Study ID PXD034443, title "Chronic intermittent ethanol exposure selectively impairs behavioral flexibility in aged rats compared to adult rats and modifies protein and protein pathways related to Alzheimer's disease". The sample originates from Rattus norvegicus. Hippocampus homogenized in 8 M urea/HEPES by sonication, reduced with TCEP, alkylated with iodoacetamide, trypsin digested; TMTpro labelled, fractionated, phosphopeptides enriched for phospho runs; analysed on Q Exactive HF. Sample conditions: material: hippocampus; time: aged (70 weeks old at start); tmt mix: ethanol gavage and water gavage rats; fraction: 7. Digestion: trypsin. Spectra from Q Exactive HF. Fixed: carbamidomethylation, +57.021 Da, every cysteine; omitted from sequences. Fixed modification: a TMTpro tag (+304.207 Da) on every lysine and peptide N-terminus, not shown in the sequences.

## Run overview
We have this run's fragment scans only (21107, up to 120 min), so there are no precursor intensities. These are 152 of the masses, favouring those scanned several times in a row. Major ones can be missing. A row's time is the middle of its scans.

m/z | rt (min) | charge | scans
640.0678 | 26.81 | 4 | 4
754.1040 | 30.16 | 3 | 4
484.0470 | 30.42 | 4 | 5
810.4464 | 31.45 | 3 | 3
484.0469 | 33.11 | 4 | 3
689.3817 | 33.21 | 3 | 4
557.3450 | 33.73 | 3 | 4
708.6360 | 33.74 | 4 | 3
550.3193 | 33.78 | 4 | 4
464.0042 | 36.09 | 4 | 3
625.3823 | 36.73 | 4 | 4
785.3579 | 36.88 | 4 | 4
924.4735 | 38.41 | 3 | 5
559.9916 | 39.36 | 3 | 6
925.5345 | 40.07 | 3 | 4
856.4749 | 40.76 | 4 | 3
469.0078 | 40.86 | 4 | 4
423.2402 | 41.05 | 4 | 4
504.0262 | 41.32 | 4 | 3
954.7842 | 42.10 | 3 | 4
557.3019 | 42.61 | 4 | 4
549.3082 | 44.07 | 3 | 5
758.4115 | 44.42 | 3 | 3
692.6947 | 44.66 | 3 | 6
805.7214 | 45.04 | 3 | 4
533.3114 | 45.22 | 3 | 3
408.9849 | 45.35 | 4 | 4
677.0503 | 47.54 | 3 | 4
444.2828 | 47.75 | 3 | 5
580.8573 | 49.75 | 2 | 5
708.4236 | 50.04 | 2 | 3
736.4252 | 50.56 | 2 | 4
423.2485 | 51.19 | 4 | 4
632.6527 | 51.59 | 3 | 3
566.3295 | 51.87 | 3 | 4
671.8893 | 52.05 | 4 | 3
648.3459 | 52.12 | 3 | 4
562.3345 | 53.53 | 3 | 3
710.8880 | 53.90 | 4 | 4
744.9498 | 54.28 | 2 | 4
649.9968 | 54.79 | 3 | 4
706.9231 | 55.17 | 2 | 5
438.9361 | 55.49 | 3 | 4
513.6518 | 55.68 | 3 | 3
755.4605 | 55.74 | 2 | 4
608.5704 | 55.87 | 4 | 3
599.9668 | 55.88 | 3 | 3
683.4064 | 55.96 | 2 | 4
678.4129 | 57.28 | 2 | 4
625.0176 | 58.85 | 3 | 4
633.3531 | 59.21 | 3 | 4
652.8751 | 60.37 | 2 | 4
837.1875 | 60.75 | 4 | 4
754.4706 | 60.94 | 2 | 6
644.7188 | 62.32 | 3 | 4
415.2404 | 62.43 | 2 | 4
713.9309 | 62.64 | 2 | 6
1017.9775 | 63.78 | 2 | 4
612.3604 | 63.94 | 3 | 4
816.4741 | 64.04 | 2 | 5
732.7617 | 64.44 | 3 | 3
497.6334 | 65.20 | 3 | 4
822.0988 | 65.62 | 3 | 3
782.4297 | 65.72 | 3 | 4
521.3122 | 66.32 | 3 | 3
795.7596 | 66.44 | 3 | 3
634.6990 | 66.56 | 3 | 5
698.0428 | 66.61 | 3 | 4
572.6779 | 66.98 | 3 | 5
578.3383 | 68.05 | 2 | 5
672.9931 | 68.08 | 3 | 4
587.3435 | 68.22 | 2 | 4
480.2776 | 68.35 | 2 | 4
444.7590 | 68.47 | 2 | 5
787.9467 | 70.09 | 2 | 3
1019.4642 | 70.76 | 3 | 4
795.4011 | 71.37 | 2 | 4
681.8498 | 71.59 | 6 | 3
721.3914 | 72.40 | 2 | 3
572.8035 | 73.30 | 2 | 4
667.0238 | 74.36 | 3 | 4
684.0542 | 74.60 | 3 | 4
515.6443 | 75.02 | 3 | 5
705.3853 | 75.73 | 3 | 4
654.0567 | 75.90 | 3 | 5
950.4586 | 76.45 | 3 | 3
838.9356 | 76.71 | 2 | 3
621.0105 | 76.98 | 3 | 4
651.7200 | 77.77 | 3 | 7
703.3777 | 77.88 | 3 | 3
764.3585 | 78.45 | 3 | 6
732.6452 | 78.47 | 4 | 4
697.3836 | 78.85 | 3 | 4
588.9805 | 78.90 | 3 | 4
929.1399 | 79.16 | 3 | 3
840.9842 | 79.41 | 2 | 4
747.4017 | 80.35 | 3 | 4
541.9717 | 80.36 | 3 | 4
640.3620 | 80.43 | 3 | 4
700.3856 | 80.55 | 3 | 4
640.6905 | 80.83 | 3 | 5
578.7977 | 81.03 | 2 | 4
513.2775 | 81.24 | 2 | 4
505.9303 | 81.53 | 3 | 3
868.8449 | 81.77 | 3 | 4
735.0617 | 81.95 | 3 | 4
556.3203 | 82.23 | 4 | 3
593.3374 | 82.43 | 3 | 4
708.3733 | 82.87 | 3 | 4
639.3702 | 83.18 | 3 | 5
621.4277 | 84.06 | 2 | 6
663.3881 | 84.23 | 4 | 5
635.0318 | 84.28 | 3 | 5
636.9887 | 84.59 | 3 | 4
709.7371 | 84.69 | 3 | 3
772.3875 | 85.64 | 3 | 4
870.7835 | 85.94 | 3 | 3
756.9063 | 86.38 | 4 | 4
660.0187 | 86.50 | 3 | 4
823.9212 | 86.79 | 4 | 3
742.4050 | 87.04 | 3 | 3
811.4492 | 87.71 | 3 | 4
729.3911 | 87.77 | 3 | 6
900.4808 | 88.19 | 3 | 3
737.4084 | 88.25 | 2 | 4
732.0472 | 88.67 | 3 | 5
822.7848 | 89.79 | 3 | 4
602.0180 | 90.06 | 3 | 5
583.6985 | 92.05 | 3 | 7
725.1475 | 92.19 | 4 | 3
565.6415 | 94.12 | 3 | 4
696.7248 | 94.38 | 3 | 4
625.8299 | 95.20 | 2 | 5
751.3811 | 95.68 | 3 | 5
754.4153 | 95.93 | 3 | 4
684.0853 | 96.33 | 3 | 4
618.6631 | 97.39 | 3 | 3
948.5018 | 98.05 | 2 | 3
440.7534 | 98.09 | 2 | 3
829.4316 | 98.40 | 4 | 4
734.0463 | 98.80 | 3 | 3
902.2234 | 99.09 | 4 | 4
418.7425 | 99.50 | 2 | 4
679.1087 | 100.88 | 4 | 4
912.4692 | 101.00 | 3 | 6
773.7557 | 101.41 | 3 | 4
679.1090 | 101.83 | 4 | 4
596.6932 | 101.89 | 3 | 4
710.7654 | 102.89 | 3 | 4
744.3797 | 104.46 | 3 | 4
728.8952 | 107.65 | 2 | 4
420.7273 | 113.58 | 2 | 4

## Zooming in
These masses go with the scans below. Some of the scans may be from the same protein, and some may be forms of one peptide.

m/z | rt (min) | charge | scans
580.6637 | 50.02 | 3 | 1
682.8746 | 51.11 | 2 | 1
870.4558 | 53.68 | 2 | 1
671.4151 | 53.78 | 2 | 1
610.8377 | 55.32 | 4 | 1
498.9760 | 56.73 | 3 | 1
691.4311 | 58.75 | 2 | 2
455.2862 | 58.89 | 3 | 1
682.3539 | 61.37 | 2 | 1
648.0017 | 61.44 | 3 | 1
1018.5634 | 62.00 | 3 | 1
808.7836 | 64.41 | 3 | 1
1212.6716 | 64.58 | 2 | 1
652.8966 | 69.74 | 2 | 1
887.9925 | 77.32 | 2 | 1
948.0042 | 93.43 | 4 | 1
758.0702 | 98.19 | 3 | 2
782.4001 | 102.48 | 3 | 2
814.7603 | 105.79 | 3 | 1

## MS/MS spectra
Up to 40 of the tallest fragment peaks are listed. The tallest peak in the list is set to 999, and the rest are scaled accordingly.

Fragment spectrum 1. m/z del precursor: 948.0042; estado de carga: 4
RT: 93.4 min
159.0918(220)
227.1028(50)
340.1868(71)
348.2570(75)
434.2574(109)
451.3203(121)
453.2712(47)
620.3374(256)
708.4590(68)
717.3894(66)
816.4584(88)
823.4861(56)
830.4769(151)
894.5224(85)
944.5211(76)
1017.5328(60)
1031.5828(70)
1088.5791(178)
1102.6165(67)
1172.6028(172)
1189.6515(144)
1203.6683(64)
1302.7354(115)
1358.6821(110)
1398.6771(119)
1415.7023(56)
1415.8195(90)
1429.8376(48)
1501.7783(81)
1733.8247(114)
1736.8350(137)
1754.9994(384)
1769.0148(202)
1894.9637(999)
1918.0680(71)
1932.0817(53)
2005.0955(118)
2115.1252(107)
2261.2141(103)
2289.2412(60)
Labelled peaks:
| m/z | ion |
|---|---|
| 451.3203 | y1 +K |
| 708.4590 | y4 +GSI |
| 823.4861 | y5 +D |
| 894.5224 | y6 +A |
| 1031.5828 | y7 +H |
| 1189.6515 | y9 +TG |
| 1302.7354 | y10 +I |
| 1415.8195 | y11 +I |
| 1754.9994 | y14 +PEI |
| 1918.0680 | y15 +Y |
| 2005.0955 | y16 +S |
| 2261.2141 | y19 +GAQ |
| 434.2574 | b1 +E |
| 620.3374 | b2 +W |
| 717.3894 | b3 +P |
| 830.4769 | b4 +I |
| 944.5211 | b5 +N |
| 1172.6028 | b8 +GGN |
| 1358.6821 | b9 +W |
| 1415.7023 | b10 +G |
| 2115.1252 | y17-18 |
| 1398.6771 | b10-17 |
| 227.1028 | int(PE) |
| 340.1868 | int(PEI) |
| 453.2712 | int(PEII) |
| 159.0918 | imm(W) |
ID: EWPINGGNWGLGAQSYPEIIITGHADGSIK
Match confidence: confident, 99%
Next best: nothing close
From: Syntaxin-binding protein 5 (Stxbp5, Q9WU70)

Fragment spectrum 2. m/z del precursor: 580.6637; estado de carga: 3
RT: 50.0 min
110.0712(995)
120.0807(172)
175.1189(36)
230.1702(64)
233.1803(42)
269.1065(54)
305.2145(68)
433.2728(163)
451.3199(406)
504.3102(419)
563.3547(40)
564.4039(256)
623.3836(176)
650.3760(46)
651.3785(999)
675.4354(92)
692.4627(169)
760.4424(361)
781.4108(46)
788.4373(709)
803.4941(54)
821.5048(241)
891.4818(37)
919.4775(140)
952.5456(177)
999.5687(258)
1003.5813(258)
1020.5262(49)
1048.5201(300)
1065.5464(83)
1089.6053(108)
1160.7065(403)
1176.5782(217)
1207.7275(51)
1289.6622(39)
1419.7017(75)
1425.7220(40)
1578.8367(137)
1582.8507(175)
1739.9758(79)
Labelled peaks:
| m/z | ion |
|---|---|
| 451.3199 | y1 +K |
| 564.4039 | y2 +L |
| 692.4627 | y3 +Q |
| 821.5048 | y4 +E |
| 952.5456 | y5 +M |
| 1089.6053 | y6 +H |
| 433.2728 | b1 +Q |
| 504.3102 | b2 +A |
| 651.3785 | b3 +F |
| 788.4373 | b4 +H |
| 919.4775 | b5 +M |
| 1048.5201 | b6 +E |
| 1176.5782 | b7 +Q |
| 1289.6622 | b8 +L |
| 675.4354 | y3-17 |
| 803.4941 | y4-18 |
| 623.3836 | a3 |
| 760.4424 | a4 |
| 891.4818 | a5 |
| 1020.5262 | a6 |
| 1739.9758 | precursor |
| 269.1065 | int(HM) |
| 110.0712 | imm(H) |
| 120.0807 | imm(F) |
| 305.2145 | tag ion |
ID: QAFHMEQLK
Match confidence: confident, 99%
Next best: nothing close
From: SWI/SNF related, matrix associated, actin dependent regulator of chromatin, subfamily c, member 2 (Smarcc2, D4A510)

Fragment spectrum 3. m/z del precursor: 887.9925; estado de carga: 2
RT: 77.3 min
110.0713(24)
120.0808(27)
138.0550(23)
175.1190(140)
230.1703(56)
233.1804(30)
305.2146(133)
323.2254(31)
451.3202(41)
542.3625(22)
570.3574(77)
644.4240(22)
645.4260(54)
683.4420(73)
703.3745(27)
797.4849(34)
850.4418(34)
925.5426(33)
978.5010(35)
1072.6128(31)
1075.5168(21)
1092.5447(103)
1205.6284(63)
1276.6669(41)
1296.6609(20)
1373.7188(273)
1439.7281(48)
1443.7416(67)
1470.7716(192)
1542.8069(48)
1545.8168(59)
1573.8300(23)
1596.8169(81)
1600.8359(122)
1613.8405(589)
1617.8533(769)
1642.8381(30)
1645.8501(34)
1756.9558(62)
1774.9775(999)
Labelled peaks:
| m/z | ion |
|---|---|
| 175.1190 | y1 +R |
| 703.3745 | y6 |
| 850.4418 | y7 +F |
| 978.5010 | y8 +Q |
| 1092.5447 | y9 +N |
| 1205.6284 | y10 +I |
| 1276.6669 | y11 +A |
| 1373.7188 | y12 +P |
| 570.3574 | b3 +PPA |
| 683.4420 | b4 +I |
| 797.4849 | b5 +N |
| 925.5426 | b6 +Q |
| 1072.6128 | b7 +F |
| 1075.5168 | y9-17 |
| 542.3625 | a3 |
| 1774.9775 | precursor |
| 120.0808 | imm(F) |
| 305.2146 | tag ion |
ID: PPAINQFTQALDR
Match confidence: confident, 99%
Next best: nothing close
From: Large ribosomal subunit protein eL8 (Rpl7a, P62425)

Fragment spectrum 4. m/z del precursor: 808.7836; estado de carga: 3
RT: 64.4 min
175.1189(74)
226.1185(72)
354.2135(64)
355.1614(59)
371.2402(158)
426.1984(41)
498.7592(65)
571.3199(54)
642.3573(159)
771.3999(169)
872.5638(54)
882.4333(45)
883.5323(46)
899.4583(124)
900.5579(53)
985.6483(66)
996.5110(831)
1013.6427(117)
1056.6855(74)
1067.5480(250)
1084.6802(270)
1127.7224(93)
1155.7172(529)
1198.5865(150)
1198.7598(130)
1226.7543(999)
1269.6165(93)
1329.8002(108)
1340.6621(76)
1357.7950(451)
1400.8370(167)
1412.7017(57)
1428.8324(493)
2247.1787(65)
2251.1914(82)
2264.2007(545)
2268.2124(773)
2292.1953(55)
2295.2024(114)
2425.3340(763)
Labelled peaks:
| m/z | ion |
|---|---|
| 175.1189 | y1 +R |
| 371.2402 | y3 +PV |
| 571.3199 | y5 +AE |
| 642.3573 | y6 +A |
| 771.3999 | y7 +E |
| 899.4583 | y8 +Q |
| 996.5110 | y9 +P |
| 498.7592 | y9(2+) |
| 1067.5480 | y10 +A |
| 1198.5865 | y11 +M |
| 1269.6165 | y12 +A |
| 1340.6621 | y13 +A |
| 900.5579 | b6 |
| 1013.6427 | b7 +L |
| 1084.6802 | b8 +A |
| 1155.7172 | b9 +A |
| 1226.7543 | b10 +A |
| 1357.7950 | b11 +M |
| 1428.8324 | b12 +A |
| 354.2135 | y3-17 |
| 882.4333 | y8-17 |
| 883.5323 | b6-17 |
| 872.5638 | a6 |
| 985.6483 | a7 |
| 1056.6855 | a8 |
| 1127.7224 | a9 |
| 1198.7598 | a10 |
| 1329.8002 | a11 |
| 1400.8370 | a12 |
| 226.1185 | int(PQ) |
| 355.1614 | int(PQE) |
| 426.1984 | int(APQE) |
ID: VRPGSVLAAAMAPQEAAEPVR
Match confidence: confident, 99%
Next best: nothing close
From: G protein-regulated inducer of neurite outgrowth 1 (Gprin1, A0A8I6AJM0)

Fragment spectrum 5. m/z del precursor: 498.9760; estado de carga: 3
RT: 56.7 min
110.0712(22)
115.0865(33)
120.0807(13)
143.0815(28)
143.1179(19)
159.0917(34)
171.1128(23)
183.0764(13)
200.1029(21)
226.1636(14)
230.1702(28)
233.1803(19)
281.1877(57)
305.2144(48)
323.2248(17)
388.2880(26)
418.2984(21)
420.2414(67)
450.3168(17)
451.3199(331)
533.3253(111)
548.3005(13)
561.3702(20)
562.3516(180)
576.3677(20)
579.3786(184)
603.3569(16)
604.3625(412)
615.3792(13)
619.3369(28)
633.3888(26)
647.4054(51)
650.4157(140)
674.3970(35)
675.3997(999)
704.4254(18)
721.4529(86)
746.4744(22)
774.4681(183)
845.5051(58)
Labelled peaks:
| m/z | ion |
|---|---|
| 451.3199 | y1 +K |
| 226.1636 | y1(2+) |
| 579.3786 | y2 +Q |
| 650.4157 | y3 +A |
| 721.4529 | y4 +A |
| 420.2414 | b1 +D |
| 533.3253 | b2 +L |
| 604.3625 | b3 +A |
| 675.3997 | b4 +A |
| 774.4681 | b5 +V |
| 845.5051 | b6 +A |
| 561.3702 | y2-18 |
| 562.3516 | y2-17 |
| 633.3888 | y3-17 |
| 704.4254 | y4-17 |
| 576.3677 | a3 |
| 647.4054 | a4 |
| 746.4744 | a5 |
| 115.0865 | int(AA-28) |
| 143.0815 | int(AA) |
| 143.1179 | int(AV-28) |
| 171.1128 | int(AV) |
| 200.1029 | int(AQ) |
| 305.2144 | tag ion |
ID: DLAAVAAQK
Match confidence: confident, 99%
Next best: nothing close
From: G protein-regulated inducer of neurite outgrowth 1 (Gprin1, A0A8I6AJM0)

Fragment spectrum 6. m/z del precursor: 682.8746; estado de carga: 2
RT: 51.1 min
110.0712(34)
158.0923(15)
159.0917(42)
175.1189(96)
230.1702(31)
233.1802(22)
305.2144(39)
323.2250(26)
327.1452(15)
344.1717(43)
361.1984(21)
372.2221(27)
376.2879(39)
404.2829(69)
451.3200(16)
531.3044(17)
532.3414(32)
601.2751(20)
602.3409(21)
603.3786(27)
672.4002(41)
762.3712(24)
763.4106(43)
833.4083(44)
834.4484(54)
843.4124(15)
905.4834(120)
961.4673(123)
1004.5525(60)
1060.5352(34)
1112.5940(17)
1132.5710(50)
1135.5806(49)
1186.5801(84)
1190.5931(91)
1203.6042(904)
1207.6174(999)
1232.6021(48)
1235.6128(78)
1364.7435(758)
Labelled peaks:
| m/z | ion |
|---|---|
| 175.1189 | y1 +R |
| 361.1984 | y2 +W |
| 531.3044 | y4 +AV |
| 602.3409 | y5 +A |
| 762.3712 | y6 +C |
| 833.4083 | y7 +A |
| 961.4673 | y8 +Q |
| 404.2829 | b1 +V |
| 532.3414 | b2 +Q |
| 603.3786 | b3 +A |
| 763.4106 | b4 +C |
| 834.4484 | b5 +A |
| 905.4834 | b6 +A |
| 1004.5525 | b7 +V |
| 158.0923 | y1-17 |
| 344.1717 | y2-17 |
| 376.2879 | a1 |
| 1364.7435 | precursor |
| 159.0917 | imm(W) |
| 305.2144 | tag ion |
ID: VQACAAVWR
Match confidence: confident, 99%
Next best: nothing close
From: EARP and GARP complex-interacting protein 1 (Eipr1, Q5PPK9)

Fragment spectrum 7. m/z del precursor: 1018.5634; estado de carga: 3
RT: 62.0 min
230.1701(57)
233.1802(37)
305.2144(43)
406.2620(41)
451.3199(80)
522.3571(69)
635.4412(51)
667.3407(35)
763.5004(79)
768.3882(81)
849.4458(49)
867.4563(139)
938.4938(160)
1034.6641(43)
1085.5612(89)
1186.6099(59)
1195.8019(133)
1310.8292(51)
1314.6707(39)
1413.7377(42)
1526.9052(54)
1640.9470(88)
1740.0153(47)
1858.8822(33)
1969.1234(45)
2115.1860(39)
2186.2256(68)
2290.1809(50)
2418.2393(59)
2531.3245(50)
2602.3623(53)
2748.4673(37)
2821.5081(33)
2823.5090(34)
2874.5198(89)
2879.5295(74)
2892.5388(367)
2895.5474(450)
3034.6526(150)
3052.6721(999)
Labelled peaks:
| m/z | ion |
|---|---|
| 451.3199 | y1 +K |
| 522.3571 | y2 +A |
| 635.4412 | y3 +L |
| 763.5004 | y5 +GA |
| 1195.8019 | y6 +K |
| 1310.8292 | y7 +D |
| 1526.9052 | y9 +SE |
| 1640.9470 | y10 +N |
| 1740.0153 | y11 +V |
| 1969.1234 | y13 +TQ |
| 406.2620 | b1 +T |
| 667.3407 | b3 +CT |
| 768.3882 | b4 +T |
| 867.4563 | b5 +V |
| 938.4938 | b6 +A |
| 1085.5612 | b7 +F |
| 1186.6099 | b8 +T |
| 1314.6707 | b9 +Q |
| 1413.7377 | b10 +V |
| 1858.8822 | b14 |
| 849.4458 | b5-18 |
| 305.2144 | tag ion |
ID: TCTTVAFTQVNSEDKGALAK
Match confidence: confident, 99%
Next best: nothing close
From: Large ribosomal subunit protein eL8 (Rpl7a, P62425)

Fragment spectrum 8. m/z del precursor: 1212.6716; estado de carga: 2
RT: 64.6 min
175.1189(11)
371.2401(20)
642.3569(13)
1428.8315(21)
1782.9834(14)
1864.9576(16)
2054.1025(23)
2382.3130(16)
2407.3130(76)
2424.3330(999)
Same neutral mass as scan 4, at another charge and at about the same time. Shared peaks include scan 4's b12, y1, y3 and y6.
Labelled peaks:
| m/z | ion |
|---|---|
| 175.1189 | y1 +R |
| 371.2401 | y3 +PV |
| 642.3569 | y6 +AAE |
| 1864.9576 | y19 |
| 1428.8315 | b12 |
| 1782.9834 | b15 +PQE |
| 2054.1025 | b18 +AAE |
| 2424.3330 | precursor |
ID: VRPGSVLAAAMAPQEAAEPVR
Match confidence: probable, 90%
Next best: nothing close
From: G protein-regulated inducer of neurite outgrowth 1 (Gprin1, A0A8I6AJM0)

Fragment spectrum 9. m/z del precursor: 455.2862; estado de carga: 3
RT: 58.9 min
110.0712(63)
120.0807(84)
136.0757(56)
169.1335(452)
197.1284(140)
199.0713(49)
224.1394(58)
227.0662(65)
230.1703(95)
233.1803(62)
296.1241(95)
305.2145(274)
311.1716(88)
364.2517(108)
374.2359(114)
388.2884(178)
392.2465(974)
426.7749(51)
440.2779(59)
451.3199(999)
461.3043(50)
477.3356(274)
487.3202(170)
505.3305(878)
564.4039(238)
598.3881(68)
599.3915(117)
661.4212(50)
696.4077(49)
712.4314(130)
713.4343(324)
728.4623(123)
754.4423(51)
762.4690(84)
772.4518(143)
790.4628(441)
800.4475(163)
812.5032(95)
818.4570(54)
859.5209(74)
Labelled peaks:
| m/z | ion |
|---|---|
| 451.3199 | y1 +K |
| 564.4039 | y2 +L |
| 661.4212 | y3 +D(-18.01) |
| 762.4690 | y4 +T |
| 859.5209 | y5 +P |
| 392.2465 | b1 +S |
| 505.3305 | b2 +L |
| 800.4475 | b5 +PTD(-18.01) |
| 487.3202 | b2-18 |
| 364.2517 | a1 |
| 477.3356 | a2 |
| 772.4518 | a5 |
| 199.0713 | int(TD(-18.01)) |
| 296.1241 | int(PTD(-18.01)) |
| 305.2145 | tag ion |
ID: SLPTD(-18.01)LK
Match confidence: likely, 70%
Next best: SLPT(-18.01)DLK [unlikely, 15%]
Positional isomers that this scan does not fully resolve.
From: Syntaxin-binding protein 5 (Stxbp5, Q9WU70)

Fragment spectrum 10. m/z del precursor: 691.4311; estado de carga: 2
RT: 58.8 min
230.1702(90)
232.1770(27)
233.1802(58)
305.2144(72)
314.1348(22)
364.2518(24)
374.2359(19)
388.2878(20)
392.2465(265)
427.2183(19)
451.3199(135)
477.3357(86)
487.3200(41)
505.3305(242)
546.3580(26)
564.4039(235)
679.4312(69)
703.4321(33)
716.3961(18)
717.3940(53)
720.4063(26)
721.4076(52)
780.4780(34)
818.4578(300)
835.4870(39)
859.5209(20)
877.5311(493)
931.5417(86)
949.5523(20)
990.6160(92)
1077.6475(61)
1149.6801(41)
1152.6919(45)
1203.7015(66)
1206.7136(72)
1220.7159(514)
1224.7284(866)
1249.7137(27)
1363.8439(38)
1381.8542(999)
Labelled peaks:
| m/z | ion |
|---|---|
| 451.3199 | y1 +K |
| 564.4039 | y2 +L |
| 679.4312 | y3 +D |
| 780.4780 | y4 +T |
| 877.5311 | y5 +P |
| 990.6160 | y6 +L |
| 392.2465 | b1 +S |
| 505.3305 | b2 +L |
| 703.4321 | b4 +PT |
| 818.4578 | b5 +D |
| 931.5417 | b6 +L |
| 859.5209 | y5-18 |
| 487.3200 | b2-18 |
| 364.2518 | a1 |
| 477.3357 | a2 |
| 1381.8542 | precursor |
| 314.1348 | int(PTD) |
| 427.2183 | int(LPTD) |
| 305.2144 | tag ion |
ID: SLPTDLK
Match confidence: confident, 99%
Next best: nothing close
From: Syntaxin-binding protein 5 (Stxbp5, Q9WU70)

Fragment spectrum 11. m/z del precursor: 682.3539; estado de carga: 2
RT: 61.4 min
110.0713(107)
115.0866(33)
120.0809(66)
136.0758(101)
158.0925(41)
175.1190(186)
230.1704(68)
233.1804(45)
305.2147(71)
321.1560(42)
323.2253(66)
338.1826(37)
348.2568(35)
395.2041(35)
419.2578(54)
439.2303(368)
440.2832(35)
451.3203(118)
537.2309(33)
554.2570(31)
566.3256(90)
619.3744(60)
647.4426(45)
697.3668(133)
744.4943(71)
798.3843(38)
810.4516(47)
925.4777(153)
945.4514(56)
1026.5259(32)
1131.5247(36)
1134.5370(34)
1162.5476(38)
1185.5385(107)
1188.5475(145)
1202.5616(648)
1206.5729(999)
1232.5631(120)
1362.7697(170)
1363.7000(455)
Labelled peaks:
| m/z | ion |
|---|---|
| 175.1190 | y1 +R |
| 338.1826 | y2 +Y |
| 439.2303 | y3 +T |
| 554.2570 | y4 +D |
| 798.3843 | y6 +MI |
| 945.4514 | y7 +F |
| 419.2578 | b1 +N |
| 566.3256 | b2 +F |
| 697.3668 | b3 +M |
| 810.4516 | b4 +I |
| 925.4777 | b5 +D |
| 1026.5259 | b6 +T |
| 158.0925 | y1-17 |
| 321.1560 | y2-17 |
| 537.2309 | y4-17 |
| 1363.7000 | precursor |
| 120.0809 | imm(F) |
| 136.0758 | imm(Y) |
| 305.2147 | tag ion |
ID: NFMIDTYR
Match confidence: confident, 99%
Next best: nothing close
From: SWI/SNF related, matrix associated, actin dependent regulator of chromatin, subfamily c, member 2 (Smarcc2, D4A510)

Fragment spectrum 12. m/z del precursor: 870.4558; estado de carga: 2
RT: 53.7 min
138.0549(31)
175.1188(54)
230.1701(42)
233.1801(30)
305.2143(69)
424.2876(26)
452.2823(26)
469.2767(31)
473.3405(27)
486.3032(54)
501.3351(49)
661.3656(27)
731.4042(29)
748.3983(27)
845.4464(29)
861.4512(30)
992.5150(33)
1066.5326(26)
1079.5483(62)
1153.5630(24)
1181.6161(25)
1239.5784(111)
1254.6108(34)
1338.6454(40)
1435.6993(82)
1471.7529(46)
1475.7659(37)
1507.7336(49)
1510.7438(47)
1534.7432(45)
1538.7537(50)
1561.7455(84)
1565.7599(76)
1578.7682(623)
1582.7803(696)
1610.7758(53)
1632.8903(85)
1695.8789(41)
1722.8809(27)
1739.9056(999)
Labelled peaks:
| m/z | ion |
|---|---|
| 175.1188 | y1 +R |
| 486.3032 | y4 +PIT |
| 731.4042 | y7 +GST |
| 845.4464 | y8 +N |
| 992.5150 | y9 +F |
| 1079.5483 | y10 +S |
| 1239.5784 | y11 +C |
| 1338.6454 | y12 +V |
| 501.3351 | b2 +PV |
| 661.3656 | b3 +C |
| 748.3983 | b4 +S |
| 1066.5326 | b7 +FNG |
| 1153.5630 | b8 +S |
| 1254.6108 | b9 +T |
| 469.2767 | y4-17 |
| 473.3405 | a2 |
| 861.4512 | precursor-18(2+) |
| 1739.9056 | precursor |
| 305.2143 | tag ion |
ID: PVCSFNGSTPITR
Match confidence: confident, 99%
Next best: nothing close
From: Reticulon-3 (Rtn3, Q6RJR6)

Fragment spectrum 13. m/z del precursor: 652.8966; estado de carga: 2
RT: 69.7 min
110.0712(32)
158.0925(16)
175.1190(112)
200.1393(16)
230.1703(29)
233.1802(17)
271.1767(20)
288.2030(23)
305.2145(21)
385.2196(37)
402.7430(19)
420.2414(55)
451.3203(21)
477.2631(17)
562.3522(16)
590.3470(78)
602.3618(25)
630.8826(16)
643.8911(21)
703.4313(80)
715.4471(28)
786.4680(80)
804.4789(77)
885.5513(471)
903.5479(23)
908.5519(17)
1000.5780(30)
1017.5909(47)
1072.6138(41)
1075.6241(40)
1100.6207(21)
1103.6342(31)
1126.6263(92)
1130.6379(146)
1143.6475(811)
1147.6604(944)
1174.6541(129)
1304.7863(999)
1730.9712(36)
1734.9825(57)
Labelled peaks:
| m/z | ion |
|---|---|
| 175.1190 | y1 +R |
| 288.2030 | y2 +L |
| 602.3618 | y5 +TVN |
| 715.4471 | y6 +L |
| 885.5513 | y8 +GL |
| 420.2414 | b1 +D |
| 477.2631 | b2 +G |
| 590.3470 | b3 +L |
| 703.4313 | b4 +L |
| 804.4789 | b5 +T |
| 903.5479 | b6 +V |
| 1017.5909 | b7 +N |
| 158.0925 | y1-17 |
| 271.1767 | y2-17 |
| 385.2196 | y3-17 |
| 786.4680 | b5-18 |
| 562.3522 | a3 |
| 643.8911 | precursor-18(2+) |
| 1304.7863 | precursor |
| 305.2145 | tag ion |
ID: DGLLTVNLR
Match confidence: confident, 99%
Next best: nothing close
From: Pleckstrin homology domain-containing family B member 1 (Plekhb1, Q9WU68)

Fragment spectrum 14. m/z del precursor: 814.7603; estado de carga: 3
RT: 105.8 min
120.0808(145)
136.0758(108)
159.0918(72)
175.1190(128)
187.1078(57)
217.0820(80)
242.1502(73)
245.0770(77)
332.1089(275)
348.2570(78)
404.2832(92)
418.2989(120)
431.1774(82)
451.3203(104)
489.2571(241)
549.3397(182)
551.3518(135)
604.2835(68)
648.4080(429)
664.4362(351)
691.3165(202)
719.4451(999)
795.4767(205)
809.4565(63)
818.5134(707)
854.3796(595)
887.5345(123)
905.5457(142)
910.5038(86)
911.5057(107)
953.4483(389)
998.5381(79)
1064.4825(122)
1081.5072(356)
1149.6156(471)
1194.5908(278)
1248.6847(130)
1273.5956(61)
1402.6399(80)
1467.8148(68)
Labelled peaks:
| m/z | ion |
|---|---|
| 175.1190 | y1 +R |
| 489.2571 | y3 +WQ |
| 604.2835 | y4 +D |
| 691.3165 | y5 +S |
| 854.3796 | y6 +Y |
| 953.4483 | y7 +V |
| 1081.5072 | y8 +Q |
| 1194.5908 | y9 +L |
| 418.2989 | b1 +L |
| 549.3397 | b2 +M |
| 648.4080 | b3 +V |
| 719.4451 | b4 +A |
| 818.5134 | b5 +V |
| 905.5457 | b6 +S |
| 1149.6156 | b8 +ED |
| 1248.6847 | b9 +V |
| 1064.4825 | y8-17 |
| 887.5345 | b6-18 |
| 187.1078 | int(VS) |
| 217.0820 | int(SE) |
| 242.1502 | int(LQ) |
| 245.0770 | int(ED) |
| 332.1089 | int(SED) |
| 431.1774 | int(VSED) |
| 136.0758 | imm(Y) |
| 159.0918 | imm(W) |
ID: LMVAVSEDVLQVYSDWQR
Match confidence: confident, 99%
Next best: nothing close
From: TBC1 domain family member 24 (Tbc1d24, A0A0G2K5B0)

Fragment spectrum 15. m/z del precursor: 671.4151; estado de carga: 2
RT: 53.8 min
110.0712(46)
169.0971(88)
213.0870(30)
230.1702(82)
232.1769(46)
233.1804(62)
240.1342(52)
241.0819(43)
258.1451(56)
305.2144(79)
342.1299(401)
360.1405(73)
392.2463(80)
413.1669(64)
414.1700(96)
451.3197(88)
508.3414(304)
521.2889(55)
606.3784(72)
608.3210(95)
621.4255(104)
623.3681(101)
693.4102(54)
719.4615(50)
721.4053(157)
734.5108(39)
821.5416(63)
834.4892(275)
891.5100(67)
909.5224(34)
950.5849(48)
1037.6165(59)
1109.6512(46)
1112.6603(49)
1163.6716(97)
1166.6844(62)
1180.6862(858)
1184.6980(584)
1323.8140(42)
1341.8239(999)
Labelled peaks:
| m/z | ion |
|---|---|
| 451.3197 | y1 +K |
| 508.3414 | y2 +G |
| 621.4255 | y3 +L |
| 734.5108 | y4 +L |
| 821.5416 | y5 +S |
| 950.5849 | y6 +E |
| 392.2463 | b1 +S |
| 521.2889 | b2 +E |
| 608.3210 | b3 +S |
| 721.4053 | b4 +L |
| 834.4892 | b5 +L |
| 891.5100 | b6 +G |
| 693.4102 | a4 |
| 1341.8239 | precursor |
| 305.2144 | tag ion |
ID: SESLLGK
Match confidence: confident, 99%
Next best: nothing close
From: Reticulon-3 (Rtn3, Q6RJR6)

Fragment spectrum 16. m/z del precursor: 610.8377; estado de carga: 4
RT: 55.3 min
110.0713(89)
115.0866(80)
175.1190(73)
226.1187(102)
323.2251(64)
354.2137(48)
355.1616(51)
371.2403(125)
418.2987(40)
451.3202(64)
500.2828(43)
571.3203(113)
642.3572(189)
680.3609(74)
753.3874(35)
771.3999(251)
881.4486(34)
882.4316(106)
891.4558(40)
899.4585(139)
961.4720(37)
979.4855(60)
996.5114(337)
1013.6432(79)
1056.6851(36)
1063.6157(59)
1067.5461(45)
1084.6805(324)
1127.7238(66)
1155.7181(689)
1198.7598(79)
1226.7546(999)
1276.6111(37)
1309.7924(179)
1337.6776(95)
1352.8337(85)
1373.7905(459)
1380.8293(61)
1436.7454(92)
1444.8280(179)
Relative to scan 4, this peptide measures about 15.99 Da heavier. The peaks in common include that scan's y1, y3, y5, y6, y7, y8, y9 and y10. Moved by the same mass: that scan's b11 to 1373.7905, b12 to 1444.8280.
Labelled peaks:
| m/z | ion |
|---|---|
| 175.1190 | y1 +R |
| 371.2403 | y3 +PV |
| 500.2828 | y4 +E |
| 571.3203 | y5 +A |
| 642.3572 | y6 +A |
| 771.3999 | y7 +E |
| 899.4585 | y8 +Q |
| 996.5114 | y9 +P |
| 1067.5461 | y10 +A |
| 1013.6432 | b7 |
| 1084.6805 | b8 +A |
| 1155.7181 | b9 +A |
| 1226.7546 | b10 +A |
| 1373.7905 | b11 +M(+15.99) |
| 1444.8280 | b12 +A |
| 354.2137 | y3-17 |
| 753.3874 | y7-18 |
| 881.4486 | y8-18 |
| 882.4316 | y8-17 |
| 979.4855 | y9-17 |
| 1309.7924 | b11-64 |
| 1380.8293 | b12-64 |
| 1056.6851 | a8 |
| 1127.7238 | a9 |
| 1198.7598 | a10 |
| 226.1187 | int(PQ) |
| 355.1616 | int(PQE) |
ID: VRPGSVLAAAM(+15.99)APQEAAEPVR
Match confidence: confident, 99%
Next best: nothing close
From: G protein-regulated inducer of neurite outgrowth 1 (Gprin1, A0A8I6AJM0)

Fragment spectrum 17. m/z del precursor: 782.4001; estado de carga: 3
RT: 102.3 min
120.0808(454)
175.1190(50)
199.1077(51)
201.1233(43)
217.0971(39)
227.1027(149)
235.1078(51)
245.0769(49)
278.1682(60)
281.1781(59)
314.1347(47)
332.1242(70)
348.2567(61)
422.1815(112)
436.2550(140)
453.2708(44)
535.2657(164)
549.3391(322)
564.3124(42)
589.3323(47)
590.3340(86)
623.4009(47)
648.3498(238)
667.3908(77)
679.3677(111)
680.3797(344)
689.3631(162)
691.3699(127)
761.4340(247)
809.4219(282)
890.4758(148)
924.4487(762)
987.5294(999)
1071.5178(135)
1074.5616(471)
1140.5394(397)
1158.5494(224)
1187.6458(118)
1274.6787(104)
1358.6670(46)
Labelled peaks:
| m/z | ion |
|---|---|
| 175.1190 | y1 +R |
| 422.1815 | y3 +SC |
| 535.2657 | y4 +L |
| 648.3498 | y5 +I |
| 761.4340 | y6 +I |
| 890.4758 | y7 +E |
| 987.5294 | y8 +P |
| 1074.5616 | y9 +S |
| 1187.6458 | y10 +L |
| 1274.6787 | y11 +S |
| 436.2550 | b1 +M |
| 549.3391 | b2 +L |
| 680.3797 | b3 +M |
| 809.4219 | b4 +E |
| 924.4487 | b5 +D |
| 1071.5178 | b6 +F |
| 1158.5494 | b7 +S |
| 1358.6670 | b9 +LS |
| 1140.5394 | b7-18 |
| 199.1077 | int(PE-28) |
| 201.1233 | int(SL) |
| 217.0971 | int(FS-18) |
| 227.1027 | int(PE) |
| 235.1078 | int(FS) |
| 245.0769 | int(ED) |
| 314.1347 | int(SPE) |
| 453.2708 | int(PEII) |
| 120.0808 | imm(F) |
ID: MLMEDFSLSPEIILSCR
Match confidence: confident, 99%
Next best: nothing close
From: Golgi apparatus protein 1 (Glg1, Q62638)

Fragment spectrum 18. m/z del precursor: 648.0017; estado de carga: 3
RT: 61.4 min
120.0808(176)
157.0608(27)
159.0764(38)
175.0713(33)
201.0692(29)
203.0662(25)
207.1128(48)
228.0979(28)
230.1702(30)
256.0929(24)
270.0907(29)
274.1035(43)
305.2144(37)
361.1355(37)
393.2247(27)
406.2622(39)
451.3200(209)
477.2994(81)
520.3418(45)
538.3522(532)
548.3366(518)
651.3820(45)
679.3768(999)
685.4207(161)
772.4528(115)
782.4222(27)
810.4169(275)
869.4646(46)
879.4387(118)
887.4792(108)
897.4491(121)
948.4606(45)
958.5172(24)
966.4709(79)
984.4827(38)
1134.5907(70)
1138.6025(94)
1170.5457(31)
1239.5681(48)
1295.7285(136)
Labelled peaks:
| m/z | ion |
|---|---|
| 451.3200 | y1 +K |
| 538.3522 | y2 +S |
| 685.4207 | y3 +F |
| 772.4528 | y4 +S |
| 887.4792 | y5 +D |
| 958.5172 | y6 +A |
| 406.2622 | b1 +T |
| 477.2994 | b2 +A |
| 548.3366 | b3 +A |
| 679.3768 | b4 +M |
| 810.4169 | b5 +M |
| 897.4491 | b6 +S |
| 984.4827 | b7 +S |
| 1170.5457 | b9 +AD |
| 869.4646 | y5-18 |
| 879.4387 | b6-18 |
| 966.4709 | b7-18 |
| 1239.5681 | b10-18 |
| 520.3418 | a3 |
| 651.3820 | a4 |
| 782.4222 | a5 |
| 157.0608 | int(SS-18) |
| 159.0764 | int(SA) |
| 175.0713 | int(SS) |
| 203.0662 | int(DS) |
| 256.0929 | int(SAD-18) |
| 274.1035 | int(SAD) |
| 361.1355 | int(SSAD) |
| 120.0808 | imm(F) |
| 305.2144 | tag ion |
ID: TAAMMSSADSFSK
Match confidence: confident, 99%
Next best: nothing close
From: Syntaxin-binding protein 5 (Stxbp5, Q9WU70)

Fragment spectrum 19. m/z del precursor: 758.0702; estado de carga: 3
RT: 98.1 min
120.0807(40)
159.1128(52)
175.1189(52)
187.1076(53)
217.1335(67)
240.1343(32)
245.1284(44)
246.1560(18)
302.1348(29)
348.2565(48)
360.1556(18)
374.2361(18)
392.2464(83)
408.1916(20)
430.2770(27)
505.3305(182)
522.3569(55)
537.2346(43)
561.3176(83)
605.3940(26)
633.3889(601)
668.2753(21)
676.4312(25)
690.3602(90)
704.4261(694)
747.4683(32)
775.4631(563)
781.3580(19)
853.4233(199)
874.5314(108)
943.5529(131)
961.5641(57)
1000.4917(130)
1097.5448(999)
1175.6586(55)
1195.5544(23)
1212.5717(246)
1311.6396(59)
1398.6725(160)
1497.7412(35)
Labelled peaks:
| m/z | ion |
|---|---|
| 175.1189 | y1 +R |
| 246.1560 | y2 +A |
| 430.2770 | y4 +LA |
| 561.3176 | y5 +M |
| 690.3602 | y6 +E |
| 853.4233 | y7 +Y |
| 1000.4917 | y8 +F |
| 1097.5448 | y9 +P |
| 1212.5717 | y10 +D |
| 1311.6396 | y11 +V |
| 1398.6725 | y12 +S |
| 1497.7412 | y13 +V |
| 392.2464 | b1 +S |
| 505.3305 | b2 +I |
| 633.3889 | b3 +Q |
| 704.4261 | b4 +A |
| 775.4631 | b5 +A |
| 874.5314 | b6 +V |
| 961.5641 | b7 +S |
| 1175.6586 | b9 +VD |
| 1195.5544 | y10-17 |
| 943.5529 | b7-18 |
| 605.3940 | a3 |
| 676.4312 | a4 |
| 747.4683 | a5 |
| 159.1128 | int(VS-28) |
| 187.1076 | int(VS) |
| 217.1335 | int(PF-28) |
| 245.1284 | int(PF) |
| 302.1348 | int(SVD) |
| 360.1556 | int(DPF) |
| 408.1916 | int(PFY) |
| 537.2346 | int(PFYE) |
| 668.2753 | int(PFYEM) |
| 781.3580 | int(PFYEML) |
| 120.0807 | imm(F) |
ID: SIQAAVSVDPFYEMLAAR
Match confidence: confident, 99%
Next best: nothing close
From: Cytohesin-2 (Cyth2, P63035)

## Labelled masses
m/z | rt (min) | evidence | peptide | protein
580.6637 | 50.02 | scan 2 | QAFHMEQLK | Smarcc2
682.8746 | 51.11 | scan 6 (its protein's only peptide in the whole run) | VQACAAVWR | Eipr1 (rests on one peptide)
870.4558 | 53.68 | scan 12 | PVCSFNGSTPITR | Rtn3
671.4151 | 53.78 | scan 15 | SESLLGK | Rtn3
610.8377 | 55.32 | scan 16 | VRPGSVLAAAM(+15.99)APQEAAEPVR | Gprin1
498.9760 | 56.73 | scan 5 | DLAAVAAQK | Gprin1
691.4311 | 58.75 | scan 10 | SLPTDLK | Stxbp5
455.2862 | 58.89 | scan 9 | SLPTD(-18.01)LK (site uncertain) | Stxbp5
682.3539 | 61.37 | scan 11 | NFMIDTYR | Smarcc2
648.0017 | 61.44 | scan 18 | TAAMMSSADSFSK | Stxbp5
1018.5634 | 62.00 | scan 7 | TCTTVAFTQVNSEDKGALAK | Rpl7a
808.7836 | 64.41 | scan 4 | VRPGSVLAAAMAPQEAAEPVR | Gprin1
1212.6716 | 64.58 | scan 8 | VRPGSVLAAAMAPQEAAEPVR | Gprin1
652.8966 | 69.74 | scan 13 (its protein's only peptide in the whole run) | DGLLTVNLR | Plekhb1 (rests on one peptide)
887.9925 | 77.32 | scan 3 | PPAINQFTQALDR | Rpl7a
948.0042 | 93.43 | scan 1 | EWPINGGNWGLGAQSYPEIIITGHADGSIK | Stxbp5
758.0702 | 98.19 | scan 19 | SIQAAVSVDPFYEMLAAR | Cyth2
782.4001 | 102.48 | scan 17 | MLMEDFSLSPEIILSCR | Glg1
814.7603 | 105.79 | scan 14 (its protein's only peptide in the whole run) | LMVAVSEDVLQVYSDWQR | Tbc1d24 (rests on one peptide)

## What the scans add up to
- Scans 1, 9, 10 and 18: 3 peptides of Syntaxin-binding protein 5 (Stxbp5, Q9WU70). These scans cover residues 433-462, 760-766 and 1123-1135 of its 1152 residues.
- Scans 2 and 11: 2 peptides of SWI/SNF related, matrix associated, actin dependent regulator of chromatin, subfamily c, member 2 (Smarcc2, D4A510). These scans cover residues 467-474 and 963-971 of its 1247 residues.
- Scans 3 and 7: 2 peptides of Large ribosomal subunit protein eL8 (Rpl7a, P62425). These scans cover residues 77-89 and 198-217 of its 266 residues.
- Scans 4, 5, 8 and 16: 2 peptides of G protein-regulated inducer of neurite outgrowth 1 (Gprin1, A0A8I6AJM0). These scans cover residues 666-674 and 797-817 of its 914 residues.
- Scans 12 and 15: 2 peptides of Reticulon-3 (Rtn3, Q6RJR6). These scans cover residues 353-365 and 561-567 of its 940 residues.